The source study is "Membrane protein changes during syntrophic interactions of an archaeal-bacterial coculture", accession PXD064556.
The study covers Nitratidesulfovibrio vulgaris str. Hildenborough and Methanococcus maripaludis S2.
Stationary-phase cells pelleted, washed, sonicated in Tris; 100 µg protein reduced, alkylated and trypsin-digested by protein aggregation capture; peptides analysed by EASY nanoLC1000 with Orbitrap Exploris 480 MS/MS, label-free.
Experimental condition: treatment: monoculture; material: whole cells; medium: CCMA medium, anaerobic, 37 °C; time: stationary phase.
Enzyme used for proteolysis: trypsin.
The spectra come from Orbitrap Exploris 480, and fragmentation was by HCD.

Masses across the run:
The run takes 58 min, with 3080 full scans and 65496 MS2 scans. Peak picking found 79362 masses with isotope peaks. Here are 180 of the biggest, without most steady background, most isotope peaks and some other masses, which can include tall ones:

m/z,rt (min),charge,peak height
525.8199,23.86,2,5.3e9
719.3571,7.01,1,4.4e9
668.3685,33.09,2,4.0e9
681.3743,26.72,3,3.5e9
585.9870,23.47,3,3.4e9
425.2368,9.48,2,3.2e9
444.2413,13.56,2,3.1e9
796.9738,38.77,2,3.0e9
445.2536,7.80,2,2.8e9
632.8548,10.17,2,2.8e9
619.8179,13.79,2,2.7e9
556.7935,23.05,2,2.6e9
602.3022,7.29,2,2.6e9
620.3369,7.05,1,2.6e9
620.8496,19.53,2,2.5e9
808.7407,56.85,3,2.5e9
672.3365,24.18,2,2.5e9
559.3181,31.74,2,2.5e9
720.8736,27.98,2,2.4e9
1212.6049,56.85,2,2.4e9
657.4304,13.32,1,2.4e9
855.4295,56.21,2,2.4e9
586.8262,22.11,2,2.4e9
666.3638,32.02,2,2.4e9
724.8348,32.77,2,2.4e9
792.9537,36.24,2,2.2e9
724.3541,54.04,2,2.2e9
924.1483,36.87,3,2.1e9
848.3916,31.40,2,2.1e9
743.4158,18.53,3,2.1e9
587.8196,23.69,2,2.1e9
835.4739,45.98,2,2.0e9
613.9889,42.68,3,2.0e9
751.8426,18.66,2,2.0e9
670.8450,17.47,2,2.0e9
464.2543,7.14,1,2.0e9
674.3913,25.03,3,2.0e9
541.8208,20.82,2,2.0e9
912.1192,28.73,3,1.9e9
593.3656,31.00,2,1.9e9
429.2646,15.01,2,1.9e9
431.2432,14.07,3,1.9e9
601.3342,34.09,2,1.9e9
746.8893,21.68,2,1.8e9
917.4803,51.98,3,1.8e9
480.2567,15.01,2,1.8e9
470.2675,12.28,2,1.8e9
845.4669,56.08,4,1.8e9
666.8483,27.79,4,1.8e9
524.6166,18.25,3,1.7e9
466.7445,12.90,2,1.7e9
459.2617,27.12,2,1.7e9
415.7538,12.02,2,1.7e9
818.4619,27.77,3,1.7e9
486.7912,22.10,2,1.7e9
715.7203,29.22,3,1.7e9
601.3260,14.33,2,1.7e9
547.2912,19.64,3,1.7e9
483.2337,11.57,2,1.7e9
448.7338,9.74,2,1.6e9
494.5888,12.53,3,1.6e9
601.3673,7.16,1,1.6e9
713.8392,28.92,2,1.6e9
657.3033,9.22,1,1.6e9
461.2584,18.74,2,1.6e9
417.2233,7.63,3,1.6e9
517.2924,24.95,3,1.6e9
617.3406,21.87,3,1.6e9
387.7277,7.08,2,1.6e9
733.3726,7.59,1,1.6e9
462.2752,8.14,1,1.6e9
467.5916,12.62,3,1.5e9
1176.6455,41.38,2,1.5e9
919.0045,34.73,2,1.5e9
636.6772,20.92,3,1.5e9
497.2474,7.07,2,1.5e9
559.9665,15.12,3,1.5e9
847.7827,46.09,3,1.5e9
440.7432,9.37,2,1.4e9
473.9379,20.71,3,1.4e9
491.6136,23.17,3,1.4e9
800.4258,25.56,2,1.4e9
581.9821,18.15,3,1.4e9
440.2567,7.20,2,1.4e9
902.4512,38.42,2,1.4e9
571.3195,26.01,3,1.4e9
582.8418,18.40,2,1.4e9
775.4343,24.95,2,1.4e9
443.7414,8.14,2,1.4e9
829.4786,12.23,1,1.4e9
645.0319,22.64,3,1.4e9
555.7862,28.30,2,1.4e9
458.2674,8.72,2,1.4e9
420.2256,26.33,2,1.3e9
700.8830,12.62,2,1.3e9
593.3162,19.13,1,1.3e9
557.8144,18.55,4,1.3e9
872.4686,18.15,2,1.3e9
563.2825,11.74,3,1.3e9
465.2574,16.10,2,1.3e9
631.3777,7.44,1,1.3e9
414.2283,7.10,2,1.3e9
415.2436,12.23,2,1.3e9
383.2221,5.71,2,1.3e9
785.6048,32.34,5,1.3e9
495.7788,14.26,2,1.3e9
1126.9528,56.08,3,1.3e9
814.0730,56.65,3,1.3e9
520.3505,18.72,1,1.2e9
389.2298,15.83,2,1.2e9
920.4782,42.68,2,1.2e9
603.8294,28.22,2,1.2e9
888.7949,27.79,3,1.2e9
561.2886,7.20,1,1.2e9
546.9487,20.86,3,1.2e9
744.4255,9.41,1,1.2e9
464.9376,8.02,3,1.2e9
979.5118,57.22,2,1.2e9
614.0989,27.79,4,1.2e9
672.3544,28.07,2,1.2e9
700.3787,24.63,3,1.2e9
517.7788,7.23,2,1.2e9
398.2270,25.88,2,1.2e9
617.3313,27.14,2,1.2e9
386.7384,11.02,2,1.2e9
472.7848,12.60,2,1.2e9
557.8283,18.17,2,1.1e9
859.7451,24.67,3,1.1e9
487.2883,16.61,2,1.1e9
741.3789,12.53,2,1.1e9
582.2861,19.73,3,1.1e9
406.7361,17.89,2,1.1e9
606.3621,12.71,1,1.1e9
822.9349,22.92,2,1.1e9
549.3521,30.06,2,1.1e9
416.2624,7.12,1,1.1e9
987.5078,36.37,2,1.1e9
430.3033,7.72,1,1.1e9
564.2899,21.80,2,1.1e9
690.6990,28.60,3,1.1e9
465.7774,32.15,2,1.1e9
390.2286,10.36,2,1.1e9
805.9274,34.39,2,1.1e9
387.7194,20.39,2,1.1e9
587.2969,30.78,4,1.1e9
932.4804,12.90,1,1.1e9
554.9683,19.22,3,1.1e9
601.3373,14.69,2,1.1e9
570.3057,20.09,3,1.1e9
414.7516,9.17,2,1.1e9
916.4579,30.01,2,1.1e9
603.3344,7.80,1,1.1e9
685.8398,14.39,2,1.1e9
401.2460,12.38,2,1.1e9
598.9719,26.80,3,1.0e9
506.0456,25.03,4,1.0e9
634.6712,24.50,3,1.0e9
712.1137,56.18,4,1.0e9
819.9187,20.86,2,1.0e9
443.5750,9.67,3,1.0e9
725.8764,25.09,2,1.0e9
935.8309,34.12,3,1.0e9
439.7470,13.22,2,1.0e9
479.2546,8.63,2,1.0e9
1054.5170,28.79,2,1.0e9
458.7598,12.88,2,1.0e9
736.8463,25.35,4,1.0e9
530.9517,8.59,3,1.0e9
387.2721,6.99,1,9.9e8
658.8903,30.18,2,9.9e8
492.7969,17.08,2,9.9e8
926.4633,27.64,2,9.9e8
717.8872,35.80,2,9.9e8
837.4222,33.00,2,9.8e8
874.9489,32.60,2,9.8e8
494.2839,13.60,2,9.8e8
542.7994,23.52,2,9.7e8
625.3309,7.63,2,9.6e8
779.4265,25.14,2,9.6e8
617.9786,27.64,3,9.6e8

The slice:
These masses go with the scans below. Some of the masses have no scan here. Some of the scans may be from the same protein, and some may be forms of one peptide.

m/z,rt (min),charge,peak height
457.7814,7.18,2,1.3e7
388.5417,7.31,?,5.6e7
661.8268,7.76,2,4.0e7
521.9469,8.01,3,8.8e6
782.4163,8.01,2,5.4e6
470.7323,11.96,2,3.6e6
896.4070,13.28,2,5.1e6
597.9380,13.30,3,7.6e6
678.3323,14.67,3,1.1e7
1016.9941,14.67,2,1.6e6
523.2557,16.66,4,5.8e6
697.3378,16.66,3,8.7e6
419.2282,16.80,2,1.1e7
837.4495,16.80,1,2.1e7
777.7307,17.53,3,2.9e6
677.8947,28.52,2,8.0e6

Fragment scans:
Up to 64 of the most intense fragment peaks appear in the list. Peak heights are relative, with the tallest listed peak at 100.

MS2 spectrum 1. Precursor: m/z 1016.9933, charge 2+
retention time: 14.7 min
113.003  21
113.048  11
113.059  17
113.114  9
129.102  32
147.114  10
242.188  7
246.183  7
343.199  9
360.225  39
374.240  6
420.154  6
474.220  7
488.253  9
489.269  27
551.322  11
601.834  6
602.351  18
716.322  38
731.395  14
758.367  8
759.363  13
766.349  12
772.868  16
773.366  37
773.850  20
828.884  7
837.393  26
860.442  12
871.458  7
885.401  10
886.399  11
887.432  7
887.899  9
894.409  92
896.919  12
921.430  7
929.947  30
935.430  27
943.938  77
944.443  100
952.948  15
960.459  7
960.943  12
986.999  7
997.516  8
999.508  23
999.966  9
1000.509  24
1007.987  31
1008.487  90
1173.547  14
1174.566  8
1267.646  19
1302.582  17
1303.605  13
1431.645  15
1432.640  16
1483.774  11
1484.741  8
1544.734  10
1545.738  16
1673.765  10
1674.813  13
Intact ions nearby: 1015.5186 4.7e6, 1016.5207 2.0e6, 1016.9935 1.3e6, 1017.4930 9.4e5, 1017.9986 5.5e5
Peptide call: IKMDYDRNHEEIENVK (prob. 0.99)
Source protein: Methanogenesis marker protein 7 (MMP0421, Q6M050)
Assignments:
129.102: y1-H2O+
147.114: y1+
242.188: b2+
246.183: y2+
343.199: y3-NH3+
360.225: y3+
488.253: b4+
489.269: y4+
602.351: y5+
716.322: b11++
731.395: y6+
766.349: b6+
772.868: b12++
773.366: y12++
828.884: b13-NH3++
837.393: b13++
860.442: y7+
885.401: b14-H2O++
887.899: y14-NH3++
894.409: b14++
935.430: b15-NH3++
943.938: b15++
944.443: b15++ isotope
960.459: y15++
997.516: y8+
1007.987: precursor-H2O++
1008.487: precursor-NH3++
1173.547: b9+
1267.646: y10+
1302.582: b10+
1431.645: b11+
1432.640: b11+ isotope
1544.734: b12+
1545.738: y12+
1673.765: b13+

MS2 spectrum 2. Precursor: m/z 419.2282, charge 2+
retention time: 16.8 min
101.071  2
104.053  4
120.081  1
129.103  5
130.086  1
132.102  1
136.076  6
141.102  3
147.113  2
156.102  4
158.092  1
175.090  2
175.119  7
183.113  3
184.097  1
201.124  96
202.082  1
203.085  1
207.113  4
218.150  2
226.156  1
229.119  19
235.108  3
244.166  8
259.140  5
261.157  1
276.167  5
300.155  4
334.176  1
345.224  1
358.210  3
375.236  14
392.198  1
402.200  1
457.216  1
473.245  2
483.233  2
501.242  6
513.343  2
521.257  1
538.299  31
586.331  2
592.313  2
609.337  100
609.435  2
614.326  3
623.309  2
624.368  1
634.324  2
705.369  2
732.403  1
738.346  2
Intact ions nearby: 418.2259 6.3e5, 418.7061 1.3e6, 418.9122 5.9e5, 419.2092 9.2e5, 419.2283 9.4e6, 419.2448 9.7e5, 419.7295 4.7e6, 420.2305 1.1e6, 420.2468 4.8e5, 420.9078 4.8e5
Peptide call: DIAYVTR (prob. 0.90)
Source protein: Methanogenesis marker protein 7 (MMP0421, Q6M050)
Assignments:
136.076: imm. Y
158.092: y1-NH3+
175.119: y1+
201.124: a2+
207.113: internal AY-CO
229.119: b2+
235.108: internal AY
259.140: y2-NH3+
276.167: y2+
300.155: b3+
334.176: internal AYV
358.210: y3-NH3+
375.236: y3+
538.299: y4+
592.313: y5-NH3+
609.337: y5+

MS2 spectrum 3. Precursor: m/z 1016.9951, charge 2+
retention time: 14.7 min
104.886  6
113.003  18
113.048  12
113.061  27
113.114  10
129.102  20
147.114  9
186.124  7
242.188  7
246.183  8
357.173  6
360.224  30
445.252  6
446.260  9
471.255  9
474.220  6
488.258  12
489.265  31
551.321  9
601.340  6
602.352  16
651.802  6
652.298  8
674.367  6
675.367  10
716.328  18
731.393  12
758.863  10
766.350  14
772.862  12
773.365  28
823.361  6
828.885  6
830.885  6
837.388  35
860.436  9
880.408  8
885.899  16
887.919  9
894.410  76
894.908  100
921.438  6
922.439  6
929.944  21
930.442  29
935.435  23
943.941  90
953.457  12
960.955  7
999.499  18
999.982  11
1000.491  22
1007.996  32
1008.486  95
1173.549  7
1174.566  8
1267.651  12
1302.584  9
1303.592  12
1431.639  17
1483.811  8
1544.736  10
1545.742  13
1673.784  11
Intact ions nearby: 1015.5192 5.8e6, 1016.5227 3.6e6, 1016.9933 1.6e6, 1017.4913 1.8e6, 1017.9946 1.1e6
Same precursor as scan 1 and at about the same time. The peaks in common include that scan's y3+, y4+, y5+, y6+, y7+, y10+, y12+ and y12++.
Peptide call: IKMDYDRNHEEIENVK (prob. 0.99)
Source protein: Methanogenesis marker protein 7 (MMP0421, Q6M050)
Assignments:
129.102: y1-H2O+
147.114: y1+
242.188: b2+
246.183: y2+
360.224: y3+
471.255: y4-H2O+
488.258: b4+
489.265: y4+
602.352: y5+
651.802: b10++
652.298: b10++ isotope
716.328: b11++
731.393: y6+
766.350: b6+
772.862: b12++
773.365: y12++
828.885: b13-NH3++
830.885: y13++
837.388: b13++
860.436: y7+
885.899: b14-NH3++
894.410: b14++
894.908: b14++ isotope
922.439: b7+
935.435: b15-NH3++
943.941: b15++
1007.996: precursor-H2O++
1008.486: precursor-NH3++
1173.549: b9+
1267.651: y10+
1302.584: b10+
1303.592: b10+ isotope
1431.639: b11+
1544.736: b12+
1545.742: y12+
1673.784: b13+

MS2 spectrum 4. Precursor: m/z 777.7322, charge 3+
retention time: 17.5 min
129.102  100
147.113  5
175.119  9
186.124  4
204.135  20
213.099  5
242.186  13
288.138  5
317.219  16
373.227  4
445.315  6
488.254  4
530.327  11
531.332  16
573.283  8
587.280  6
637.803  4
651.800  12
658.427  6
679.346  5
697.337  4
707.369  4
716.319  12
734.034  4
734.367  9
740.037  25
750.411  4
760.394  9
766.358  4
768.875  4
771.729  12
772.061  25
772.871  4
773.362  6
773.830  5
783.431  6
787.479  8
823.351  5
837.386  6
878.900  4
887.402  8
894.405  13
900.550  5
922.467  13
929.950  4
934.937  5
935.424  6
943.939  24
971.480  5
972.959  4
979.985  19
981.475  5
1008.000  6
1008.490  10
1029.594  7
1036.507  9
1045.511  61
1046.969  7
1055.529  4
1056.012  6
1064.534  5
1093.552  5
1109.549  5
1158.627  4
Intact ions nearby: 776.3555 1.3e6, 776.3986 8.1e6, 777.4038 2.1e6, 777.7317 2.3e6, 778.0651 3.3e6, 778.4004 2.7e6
Relative to scan 3, this peptide measures about 298.20 Da heavier. The peaks in common include that scan's b6+, b10++, b11++, b12++, b13++, b14++, b15++ and y1+. Shifted by that mass: that scan's y3+ to 658.427 (y6+ here), y4+ to 787.479 (y7+ here), y5+ to 900.550 (y8+ here), y6+ to 1029.594 (y9+ here), y7+ to 1158.627 (y10+ here).
Peptide call: IKMDYDRNHEEIENVKIGK (prob. 0.99)
Source protein: Methanogenesis marker protein 7 (MMP0421, Q6M050)
Assignments:
129.102: y1-H2O+
147.113: y1+
186.124: y2-H2O+
204.135: y2+
242.186: b2+
317.219: y3+
373.227: b3+
445.315: y4+
488.254: b4+
587.280: b9++
651.800: b10++
658.427: y6+
697.337: y17+++
716.319: b11++
740.037: y18+++
766.358: b6+
771.729: precursor-H2O+++
772.061: precursor-NH3+++
772.871: b12++
783.431: y13++
787.479: y7+
837.386: b13++
894.405: b14++
900.550: y8+
922.467: y15++
934.937: b15-H2O++
935.424: b15-NH3++
943.939: b15++
971.480: y16-NH3++
979.985: y16++
1008.000: b16++
1008.490: a8+
1029.594: y9+
1036.507: b8+
1045.511: y17++
1055.529: b17-H2O++
1056.012: b17-NH3++
1064.534: b17++
1109.549: y18++
1158.627: y10+

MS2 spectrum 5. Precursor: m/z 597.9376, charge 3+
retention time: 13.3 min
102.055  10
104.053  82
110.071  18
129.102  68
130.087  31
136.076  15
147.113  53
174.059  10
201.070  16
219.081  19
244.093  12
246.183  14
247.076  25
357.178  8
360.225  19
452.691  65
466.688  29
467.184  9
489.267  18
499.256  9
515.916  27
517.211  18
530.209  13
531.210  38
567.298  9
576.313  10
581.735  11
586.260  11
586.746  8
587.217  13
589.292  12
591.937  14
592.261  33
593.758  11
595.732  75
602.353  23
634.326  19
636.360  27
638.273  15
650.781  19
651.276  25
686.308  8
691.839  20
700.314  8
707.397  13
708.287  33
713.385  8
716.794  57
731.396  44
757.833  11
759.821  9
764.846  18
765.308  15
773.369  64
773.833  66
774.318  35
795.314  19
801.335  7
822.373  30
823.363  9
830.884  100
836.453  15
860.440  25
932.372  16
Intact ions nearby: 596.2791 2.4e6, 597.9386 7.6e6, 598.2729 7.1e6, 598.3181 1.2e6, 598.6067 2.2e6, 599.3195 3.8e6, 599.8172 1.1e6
Against scan 1, this peptide measures about 241.18 Da lighter. Shared peaks include scan 1's y1+, y2+, y3+, y4+, y5+, y6+, y7+ and y12++. Moved by the same mass, divided by the ion's charge: that scan's b4+ to 247.076 (b2+ here), b9+ to 932.372 (b7+ here), b11++ to 595.732 (b9++ here), b13++ to 716.794 (b11++ here).
Peptide call: MDYDRNHEEIENVK (prob. 0.99)
Source protein: Methanogenesis marker protein 7 (MMP0421, Q6M050)
Assignments:
102.055: imm. E
104.053: imm. M
110.071: imm. H
129.102: y1-H2O+
130.087: y1-NH3+
136.076: imm. Y
147.113: y1+
219.081: a2+
244.093: internal EN
246.183: y2+
247.076: b2+
357.178: internal IEN
360.225: y3+
466.688: b7++
489.267: y4+
499.256: y8++
515.916: y12+++
531.210: b8++
587.217: b9-NH3++
591.937: precursor-H2O+++
592.261: precursor-NH3+++
595.732: b9++
602.353: y5+
634.326: y10++
691.839: y11++
708.287: b11-NH3++
713.385: y6-H2O+
716.794: b11++
731.396: y6+
765.308: b12-NH3++
773.369: y12++
795.314: b6+
822.373: y13-NH3++
830.884: y13++
860.440: y7+
932.372: b7+

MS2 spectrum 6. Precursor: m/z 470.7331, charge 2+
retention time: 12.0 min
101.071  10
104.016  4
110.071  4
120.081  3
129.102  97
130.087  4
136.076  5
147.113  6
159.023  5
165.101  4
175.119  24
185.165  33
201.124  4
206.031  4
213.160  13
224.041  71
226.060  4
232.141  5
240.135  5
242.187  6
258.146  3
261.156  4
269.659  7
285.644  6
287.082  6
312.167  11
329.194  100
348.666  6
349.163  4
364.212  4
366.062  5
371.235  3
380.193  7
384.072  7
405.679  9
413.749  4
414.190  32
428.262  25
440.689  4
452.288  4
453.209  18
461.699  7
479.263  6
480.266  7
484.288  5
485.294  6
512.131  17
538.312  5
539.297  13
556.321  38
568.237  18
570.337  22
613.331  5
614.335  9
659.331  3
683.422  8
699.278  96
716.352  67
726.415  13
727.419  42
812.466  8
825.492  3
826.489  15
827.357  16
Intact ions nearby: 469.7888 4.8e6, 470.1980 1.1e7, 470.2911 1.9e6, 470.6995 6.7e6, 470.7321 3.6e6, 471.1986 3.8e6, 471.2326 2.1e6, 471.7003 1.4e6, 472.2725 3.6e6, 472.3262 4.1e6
Against scan 1, the neutral mass is about 1092.52 Da lighter. Recurring here: that scan's b2+. Moved by the same mass, divided by the ion's charge: scan 1's y10+ to 175.119 (y1+ here), y12+ to 453.209 (y3+ here), y15++ to 414.190 (y6++ here).
Peptide call: IKMDYDR (prob. 0.98)
Source protein: Methanogenesis marker protein 7 (MMP0421, Q6M050)
Assignments:
136.076: imm. Y
175.119: y1+
242.187: b2+
405.679: y6-NH3++
414.190: y6++
453.209: y3+
568.237: y4+
699.278: y5+

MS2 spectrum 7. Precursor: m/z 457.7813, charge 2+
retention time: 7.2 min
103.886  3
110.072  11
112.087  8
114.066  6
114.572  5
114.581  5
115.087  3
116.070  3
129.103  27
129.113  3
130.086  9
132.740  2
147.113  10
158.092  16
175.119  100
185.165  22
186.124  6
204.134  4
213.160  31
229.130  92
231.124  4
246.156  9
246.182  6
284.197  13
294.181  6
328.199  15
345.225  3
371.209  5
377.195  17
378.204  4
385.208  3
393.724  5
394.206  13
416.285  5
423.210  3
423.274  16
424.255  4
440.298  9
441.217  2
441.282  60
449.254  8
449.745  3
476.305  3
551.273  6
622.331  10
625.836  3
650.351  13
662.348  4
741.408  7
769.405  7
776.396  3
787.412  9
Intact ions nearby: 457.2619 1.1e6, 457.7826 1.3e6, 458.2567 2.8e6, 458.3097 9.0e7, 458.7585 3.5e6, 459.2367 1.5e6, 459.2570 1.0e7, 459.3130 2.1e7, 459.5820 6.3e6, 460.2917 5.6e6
Peptide call: unassigned

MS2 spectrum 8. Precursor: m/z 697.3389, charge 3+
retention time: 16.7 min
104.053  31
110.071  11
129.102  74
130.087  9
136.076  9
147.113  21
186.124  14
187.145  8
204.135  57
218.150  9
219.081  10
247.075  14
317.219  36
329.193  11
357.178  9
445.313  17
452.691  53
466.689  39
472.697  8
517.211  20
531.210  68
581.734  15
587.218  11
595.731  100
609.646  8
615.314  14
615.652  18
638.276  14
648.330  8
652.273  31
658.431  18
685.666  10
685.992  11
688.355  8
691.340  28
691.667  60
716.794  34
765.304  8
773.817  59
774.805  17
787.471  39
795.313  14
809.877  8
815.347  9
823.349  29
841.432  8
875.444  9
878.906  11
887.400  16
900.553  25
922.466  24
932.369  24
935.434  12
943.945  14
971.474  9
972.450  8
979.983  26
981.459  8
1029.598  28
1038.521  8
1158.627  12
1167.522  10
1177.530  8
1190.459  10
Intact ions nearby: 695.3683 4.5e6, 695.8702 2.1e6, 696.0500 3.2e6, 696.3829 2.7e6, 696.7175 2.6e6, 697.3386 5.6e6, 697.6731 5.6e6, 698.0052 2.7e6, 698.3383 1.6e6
Relative to scan 4, the neutral mass is about 241.18 Da lighter. The peaks in common include that scan's y4+, y6+, y7+, y8+, y9+, y10+, y15++ and y16++. Shifted by that mass, divided by the ion's charge: scan 4's b4+ to 247.075 (b2+ here), b8+ to 795.313 (b6+ here), b9++ to 466.689 (b7++ here), b10++ to 531.210 (b8++ here), b11++ to 595.731 (b9++ here).
Peptide call: MDYDRNHEEIENVKIGK (prob. 0.99)
Source protein: Methanogenesis marker protein 7 (MMP0421, Q6M050)
Assignments:
104.053: imm. M
110.071: imm. H
129.102: y1-H2O+
130.087: y1-NH3+
136.076: imm. Y
147.113: y1+
186.124: y2-H2O+
204.135: y2+
219.081: a2+
247.075: b2+
317.219: y3+
357.178: internal IEN
445.313: y4+
466.689: b7++
531.210: b8++
587.218: b9-NH3++
595.731: b9++
615.314: y15+++
615.652: y15+++ isotope
652.273: b10++
658.431: y6+
691.340: precursor-H2O+++
691.667: precursor-NH3+++
716.794: b11++
765.304: b12-NH3++
773.817: b12++
787.471: y7+
795.313: b6+
823.349: b13++
887.400: b14++
900.553: y8+
922.466: y15++
932.369: b7+
935.434: b15-NH3++
943.945: b15++
971.474: y16-NH3++
972.450: b16++
979.983: y16++
1029.598: y9+
1158.627: y10+
1190.459: b9+

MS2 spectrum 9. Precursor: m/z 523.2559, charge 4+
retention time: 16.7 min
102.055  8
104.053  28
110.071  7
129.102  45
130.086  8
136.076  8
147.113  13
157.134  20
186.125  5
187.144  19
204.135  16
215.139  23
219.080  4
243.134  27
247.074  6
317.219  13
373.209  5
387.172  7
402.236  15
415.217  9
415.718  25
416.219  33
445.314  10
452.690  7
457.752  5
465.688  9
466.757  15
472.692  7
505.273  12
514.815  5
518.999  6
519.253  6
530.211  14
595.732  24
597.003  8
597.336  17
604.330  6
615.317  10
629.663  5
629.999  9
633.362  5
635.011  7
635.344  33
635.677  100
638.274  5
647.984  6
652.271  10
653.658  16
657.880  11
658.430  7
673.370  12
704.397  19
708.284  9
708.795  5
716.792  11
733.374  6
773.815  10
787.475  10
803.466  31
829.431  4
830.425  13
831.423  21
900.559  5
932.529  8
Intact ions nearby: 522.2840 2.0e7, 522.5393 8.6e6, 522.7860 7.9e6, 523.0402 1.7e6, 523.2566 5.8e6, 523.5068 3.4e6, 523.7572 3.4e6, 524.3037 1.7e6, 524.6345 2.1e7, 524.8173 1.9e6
The same neutral mass as scan 8, in a different charge state and at about the same time. Recurring here: that scan's y1+, y2+, y3+, y4+, y6+, y7+, y8+ and y15+++.
Peptide call: MDYDRNHEEIENVKIGK (prob. 0.99)
Source protein: Methanogenesis marker protein 7 (MMP0421, Q6M050)
Assignments:
102.055: imm. E
104.053: imm. M
110.071: imm. H
129.102: y1-H2O+
130.086: y1-NH3+
136.076: imm. Y
147.113: y1+
186.125: y2-H2O+
204.135: y2+
219.080: a2+
247.074: b2+
317.219: y3+
445.314: y4+
518.999: precursor-NH3++++
519.253: precursor-NH3++++ isotope
595.732: b9++
615.317: y15+++
652.271: b10++
653.658: y16+++
658.430: y6+
708.284: b11-NH3++
716.792: b11++
773.815: b12++
787.475: y7+
900.559: y8+

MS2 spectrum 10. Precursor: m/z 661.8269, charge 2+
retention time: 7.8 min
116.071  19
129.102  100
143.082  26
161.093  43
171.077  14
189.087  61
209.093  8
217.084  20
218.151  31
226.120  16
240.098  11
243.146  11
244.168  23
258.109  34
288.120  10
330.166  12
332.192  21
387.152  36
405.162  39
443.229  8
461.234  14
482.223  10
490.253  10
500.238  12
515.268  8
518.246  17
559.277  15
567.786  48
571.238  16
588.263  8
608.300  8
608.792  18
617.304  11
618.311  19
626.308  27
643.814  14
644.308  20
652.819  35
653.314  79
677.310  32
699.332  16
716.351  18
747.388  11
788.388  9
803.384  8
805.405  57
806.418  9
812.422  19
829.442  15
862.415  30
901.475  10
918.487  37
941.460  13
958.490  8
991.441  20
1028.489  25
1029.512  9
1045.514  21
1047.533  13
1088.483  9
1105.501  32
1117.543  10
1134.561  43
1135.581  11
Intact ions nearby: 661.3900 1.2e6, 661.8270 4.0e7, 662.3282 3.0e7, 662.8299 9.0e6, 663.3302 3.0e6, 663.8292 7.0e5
Peptide call: STSELKTDENKA (prob. 0.99)
Source protein: Methanogenesis marker protein 7 (MMP0421, Q6M050)
Assignments:
161.093: a2+
171.077: b2-H2O+
189.087: b2+
217.084: internal SE
218.151: y2+
243.146: internal NK
258.109: b3-H2O+
330.166: internal SEL
332.192: y3+
387.152: b4-H2O+
405.162: b4+
443.229: y4-H2O+
461.234: y4+
490.253: a5+
500.238: b5-H2O+
515.268: y9-H2O++
518.246: b5+
559.277: y10-NH3++
567.786: y10++
608.300: b11-H2O++
608.792: b11-NH3++
617.304: b11++
618.311: y11++
652.819: precursor-H2O++
653.314: precursor-NH3++
677.310: y6+
747.388: b7+
805.405: y7+
862.415: b8+
918.487: y8+
1029.512: y9-H2O+
1047.533: y9+
1088.483: b10-NH3+
1105.501: b10+
1117.543: y10-NH3+
1134.561: y10+

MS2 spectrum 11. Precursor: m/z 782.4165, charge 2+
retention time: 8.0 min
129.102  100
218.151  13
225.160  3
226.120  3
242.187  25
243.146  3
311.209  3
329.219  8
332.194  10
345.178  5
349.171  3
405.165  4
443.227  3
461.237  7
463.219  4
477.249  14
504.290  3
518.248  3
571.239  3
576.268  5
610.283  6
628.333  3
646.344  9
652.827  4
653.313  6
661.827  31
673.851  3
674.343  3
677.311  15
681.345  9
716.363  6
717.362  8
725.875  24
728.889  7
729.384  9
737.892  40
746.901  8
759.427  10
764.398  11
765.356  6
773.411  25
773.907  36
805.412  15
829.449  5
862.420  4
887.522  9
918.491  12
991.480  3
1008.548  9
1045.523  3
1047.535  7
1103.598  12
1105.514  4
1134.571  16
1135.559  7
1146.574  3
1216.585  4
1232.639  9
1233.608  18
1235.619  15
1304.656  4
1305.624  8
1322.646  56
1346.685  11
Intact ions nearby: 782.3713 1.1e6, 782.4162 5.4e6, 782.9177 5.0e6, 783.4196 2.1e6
Relative to scan 10, the neutral mass is about 241.18 Da heavier. Recurring here: that scan's y2+, y3+, y4+, y6+, y7+, y8+, y9+ and y10+. Moved by the same mass, divided by the ion's charge: scan 10's b4+ to 646.344 (b6+ here), b5+ to 759.427 (b7+ here), b8+ to 1103.598 (b10+ here), b10+ to 1346.685 (b12+ here), b11++ to 737.892 (b13++ here).
Peptide call: LKSTSELKTDENKA (prob. 0.99)
Source protein: Methanogenesis marker protein 7 (MMP0421, Q6M050)
Assignments:
218.151: y2+
225.160: b2-NH3+
242.187: b2+
243.146: internal NK
311.209: b3-H2O+
329.219: b3+
332.194: y3+
345.178: internal KTD
405.165: internal STSE
443.227: y4-H2O+
461.237: y4+
576.268: y5+
628.333: b6-H2O+
646.344: b6+
652.827: y12-H2O++
653.313: y12-NH3++
661.827: y12++
673.851: b12++
677.311: y6+
717.362: y13-NH3++
725.875: y13++
728.889: b13-H2O++
729.384: b13-NH3++
737.892: b13++
759.427: b7+
773.411: precursor-H2O++
773.907: precursor-NH3++
805.412: y7+
887.522: b8+
918.491: y8+
1047.535: y9+
1103.598: b10+
1134.571: y10+
1232.639: b11+
1235.619: y11+
1305.624: y12-NH3+
1322.646: y12+
1346.685: b12+

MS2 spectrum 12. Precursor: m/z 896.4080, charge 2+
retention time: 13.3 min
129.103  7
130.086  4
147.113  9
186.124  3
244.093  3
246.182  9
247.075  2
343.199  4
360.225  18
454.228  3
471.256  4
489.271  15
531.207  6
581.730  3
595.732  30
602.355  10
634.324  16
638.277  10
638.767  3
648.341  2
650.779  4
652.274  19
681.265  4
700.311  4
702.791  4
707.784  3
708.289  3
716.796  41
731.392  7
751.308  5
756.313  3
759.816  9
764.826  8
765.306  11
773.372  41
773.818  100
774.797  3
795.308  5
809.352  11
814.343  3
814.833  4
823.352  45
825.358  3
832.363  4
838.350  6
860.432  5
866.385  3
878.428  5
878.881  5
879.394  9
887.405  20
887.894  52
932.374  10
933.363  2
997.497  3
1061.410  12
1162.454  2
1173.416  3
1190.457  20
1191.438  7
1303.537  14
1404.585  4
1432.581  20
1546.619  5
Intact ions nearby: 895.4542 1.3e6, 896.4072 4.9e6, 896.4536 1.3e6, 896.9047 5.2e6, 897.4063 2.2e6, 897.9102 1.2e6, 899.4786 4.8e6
The same neutral mass as scan 5, in a different charge state and at about the same time. The peaks in common include that scan's y2+, y3+, y4+, y5+, y6+, y7+, y10++ and y12++.
Peptide call: MDYDRNHEEIENVK (prob. 0.99)
Source protein: Methanogenesis marker protein 7 (MMP0421, Q6M050)
Assignments:
129.103: y1-H2O+
130.086: y1-NH3+
147.113: y1+
244.093: internal EN
246.182: y2+
247.075: b2+
343.199: y3-NH3+
360.225: y3+
471.256: y4-H2O+
489.271: y4+
531.207: b8++
595.732: b9++
602.355: y5+
634.324: y10++
652.274: b10++
681.265: b5+
707.784: b11-H2O++
708.289: b11-NH3++
716.796: b11++
731.392: y6+
765.306: b12-NH3++
773.372: y12++
773.818: b12++
795.308: b6+
814.343: b13-H2O++
814.833: b13-NH3++
823.352: b13++
860.432: y7+
887.405: precursor-H2O++
887.894: precursor-NH3++
932.374: b7+
997.497: y8+
1061.410: b8+
1162.454: a9+
1173.416: b9-NH3+
1190.457: b9+
1303.537: b10+
1404.585: a11+
1432.581: b11+
1546.619: b12+

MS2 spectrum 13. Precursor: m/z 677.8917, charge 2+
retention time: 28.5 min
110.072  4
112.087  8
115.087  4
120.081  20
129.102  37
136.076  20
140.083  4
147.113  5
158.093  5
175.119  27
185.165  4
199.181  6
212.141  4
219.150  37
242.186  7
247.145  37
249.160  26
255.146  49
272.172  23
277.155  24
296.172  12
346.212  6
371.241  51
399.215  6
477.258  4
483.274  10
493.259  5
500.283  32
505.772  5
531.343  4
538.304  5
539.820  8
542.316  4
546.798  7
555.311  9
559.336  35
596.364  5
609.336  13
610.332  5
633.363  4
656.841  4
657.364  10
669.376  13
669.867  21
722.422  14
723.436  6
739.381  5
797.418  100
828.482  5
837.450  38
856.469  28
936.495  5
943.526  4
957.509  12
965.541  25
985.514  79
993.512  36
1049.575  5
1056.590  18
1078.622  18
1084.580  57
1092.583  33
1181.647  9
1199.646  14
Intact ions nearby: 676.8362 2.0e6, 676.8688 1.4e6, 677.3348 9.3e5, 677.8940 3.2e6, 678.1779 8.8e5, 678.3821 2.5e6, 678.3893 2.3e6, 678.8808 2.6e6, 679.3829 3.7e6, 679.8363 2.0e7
Compared with scan 2, the neutral mass is about 517.33 Da heavier. Recurring here: that scan's y1+, y4+ and y5+.
Peptide call: YLLKDIAYVTR (prob. 0.99)
Source protein: Methanogenesis marker protein 7 (MMP0421, Q6M050)
Assignments:
112.087: imm. R-NH3
136.076: imm. Y
158.093: y1-NH3+
175.119: y1+
249.160: a2+
277.155: b2+
483.274: y8++
538.304: y4+
539.820: y9++
596.364: y10++
609.336: y5+
633.363: b5+
669.376: precursor-NH3++
722.422: y6+
837.450: y7+
965.541: y8+
1078.622: y9+

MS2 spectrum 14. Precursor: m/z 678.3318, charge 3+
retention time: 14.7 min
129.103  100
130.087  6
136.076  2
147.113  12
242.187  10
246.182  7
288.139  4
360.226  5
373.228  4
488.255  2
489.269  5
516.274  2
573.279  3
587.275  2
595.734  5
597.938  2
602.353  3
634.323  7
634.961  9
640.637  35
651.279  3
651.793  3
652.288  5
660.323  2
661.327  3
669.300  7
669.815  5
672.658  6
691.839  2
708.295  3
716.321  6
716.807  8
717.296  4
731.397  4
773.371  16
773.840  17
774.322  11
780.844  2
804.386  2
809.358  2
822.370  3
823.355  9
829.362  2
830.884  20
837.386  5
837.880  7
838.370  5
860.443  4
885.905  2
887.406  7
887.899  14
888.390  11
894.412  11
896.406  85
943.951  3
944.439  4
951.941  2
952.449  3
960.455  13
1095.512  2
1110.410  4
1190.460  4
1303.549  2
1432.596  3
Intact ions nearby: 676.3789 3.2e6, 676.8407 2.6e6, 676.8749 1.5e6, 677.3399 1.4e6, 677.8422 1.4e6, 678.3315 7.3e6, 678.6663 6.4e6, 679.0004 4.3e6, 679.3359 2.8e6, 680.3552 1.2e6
The same neutral mass as scan 1, in a different charge state and at about the same time. The peaks in common include scan 1's y2+, y3+, y4+, y5+, y6+, y7+, y12++ and y15++.
Peptide call: IKMDYDRNHEEIENVK (prob. 0.99)
Source protein: Methanogenesis marker protein 7 (MMP0421, Q6M050)
Assignments:
129.103: y1-H2O+
130.087: y1-NH3+
136.076: imm. Y
147.113: y1+
242.187: b2+
246.182: y2+
360.226: y3+
373.228: b3+
488.255: b4+
489.269: y4+
587.275: b9++
597.938: y14+++
602.353: y5+
634.323: y10++
640.637: y15+++
672.658: precursor-NH3+++
691.839: y11++
716.321: b11++
731.397: y6+
773.371: y12++
822.370: y13-NH3++
830.884: y13++
837.386: b13++
837.880: b13++ isotope
860.443: y7+
887.406: y14-H2O++
887.899: y14-NH3++
894.412: b14++
896.406: y14++
943.951: b15++
951.941: y15-NH3++
952.449: y15-NH3++ isotope
960.455: y15++

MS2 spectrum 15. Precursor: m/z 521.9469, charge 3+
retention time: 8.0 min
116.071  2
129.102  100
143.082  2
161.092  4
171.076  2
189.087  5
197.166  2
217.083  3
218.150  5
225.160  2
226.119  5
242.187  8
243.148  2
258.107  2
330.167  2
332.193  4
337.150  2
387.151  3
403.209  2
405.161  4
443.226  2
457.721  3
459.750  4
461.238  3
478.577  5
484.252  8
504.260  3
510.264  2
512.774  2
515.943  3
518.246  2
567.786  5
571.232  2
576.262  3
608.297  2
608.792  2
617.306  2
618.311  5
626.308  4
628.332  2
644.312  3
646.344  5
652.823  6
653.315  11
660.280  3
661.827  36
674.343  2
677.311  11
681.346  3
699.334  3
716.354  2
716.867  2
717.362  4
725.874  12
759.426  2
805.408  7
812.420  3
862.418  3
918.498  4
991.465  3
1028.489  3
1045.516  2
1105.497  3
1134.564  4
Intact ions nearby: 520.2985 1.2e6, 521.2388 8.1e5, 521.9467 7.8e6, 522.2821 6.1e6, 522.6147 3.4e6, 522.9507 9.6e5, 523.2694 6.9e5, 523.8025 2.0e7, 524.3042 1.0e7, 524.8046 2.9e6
The same neutral mass as scan 11, at another charge and at about the same time. Recurring here: that scan's y4+, y5+, y6+, y7+, y8+, y10+, y12++ and y13++.
Peptide call: LKSTSELKTDENKA (prob. 0.99)
Source protein: Methanogenesis marker protein 7 (MMP0421, Q6M050)
Assignments:
161.092: internal ST-CO
171.076: internal ST-H2O
189.087: internal ST
217.083: internal SE
218.150: y2+
225.160: b2-NH3+
242.187: b2+
243.148: internal NK
330.167: internal SEL
332.193: y3+
403.209: y7++
405.161: internal STSE
443.226: y4-H2O+
459.750: y8++
461.238: y4+
484.252: y13+++
515.943: precursor-H2O+++
567.786: y10++
576.262: y5+
618.311: y11++
628.332: b6-H2O+
646.344: b6+
652.823: y12-H2O++
653.315: y12-NH3++
660.280: y6-NH3+
661.827: y12++
677.311: y6+
716.867: y13-H2O++
717.362: y13-NH3++
725.874: y13++
759.426: b7+
805.408: y7+
918.498: y8+
1134.564: y10+

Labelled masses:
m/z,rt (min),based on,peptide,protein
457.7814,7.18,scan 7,unknown,-
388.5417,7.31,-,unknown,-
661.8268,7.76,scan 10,STSELKTDENKA,Methanogenesis marker protein 7 (Q6M050)
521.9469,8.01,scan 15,LKSTSELKTDENKA,Methanogenesis marker protein 7 (Q6M050)
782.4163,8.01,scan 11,LKSTSELKTDENKA,Methanogenesis marker protein 7 (Q6M050)
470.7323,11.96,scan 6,IKMDYDR,Methanogenesis marker protein 7 (Q6M050)
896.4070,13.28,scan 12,MDYDRNHEEIENVK,Methanogenesis marker protein 7 (Q6M050)
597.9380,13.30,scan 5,MDYDRNHEEIENVK,Methanogenesis marker protein 7 (Q6M050)
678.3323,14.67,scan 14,IKMDYDRNHEEIENVK,Methanogenesis marker protein 7 (Q6M050)
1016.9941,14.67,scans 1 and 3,IKMDYDRNHEEIENVK,Methanogenesis marker protein 7 (Q6M050)
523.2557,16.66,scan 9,MDYDRNHEEIENVKIGK,Methanogenesis marker protein 7 (Q6M050)
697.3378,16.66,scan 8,MDYDRNHEEIENVKIGK,Methanogenesis marker protein 7 (Q6M050)
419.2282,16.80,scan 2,DIAYVTR,Methanogenesis marker protein 7 (Q6M050)
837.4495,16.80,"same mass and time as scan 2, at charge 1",DIAYVTR,Methanogenesis marker protein 7 (Q6M050)
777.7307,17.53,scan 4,IKMDYDRNHEEIENVKIGK,Methanogenesis marker protein 7 (Q6M050)
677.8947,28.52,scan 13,YLLKDIAYVTR,Methanogenesis marker protein 7 (Q6M050)

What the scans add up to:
- Scans 1, 2, 3, 4, 5, 6, 8, 9, 10, 11, 12, 13, 14 and 15: 9 peptides of Methanogenesis marker protein 7 (MMP0421, Q6M050). These scans cover residues 251-280 and 291-304 of its 304 residues.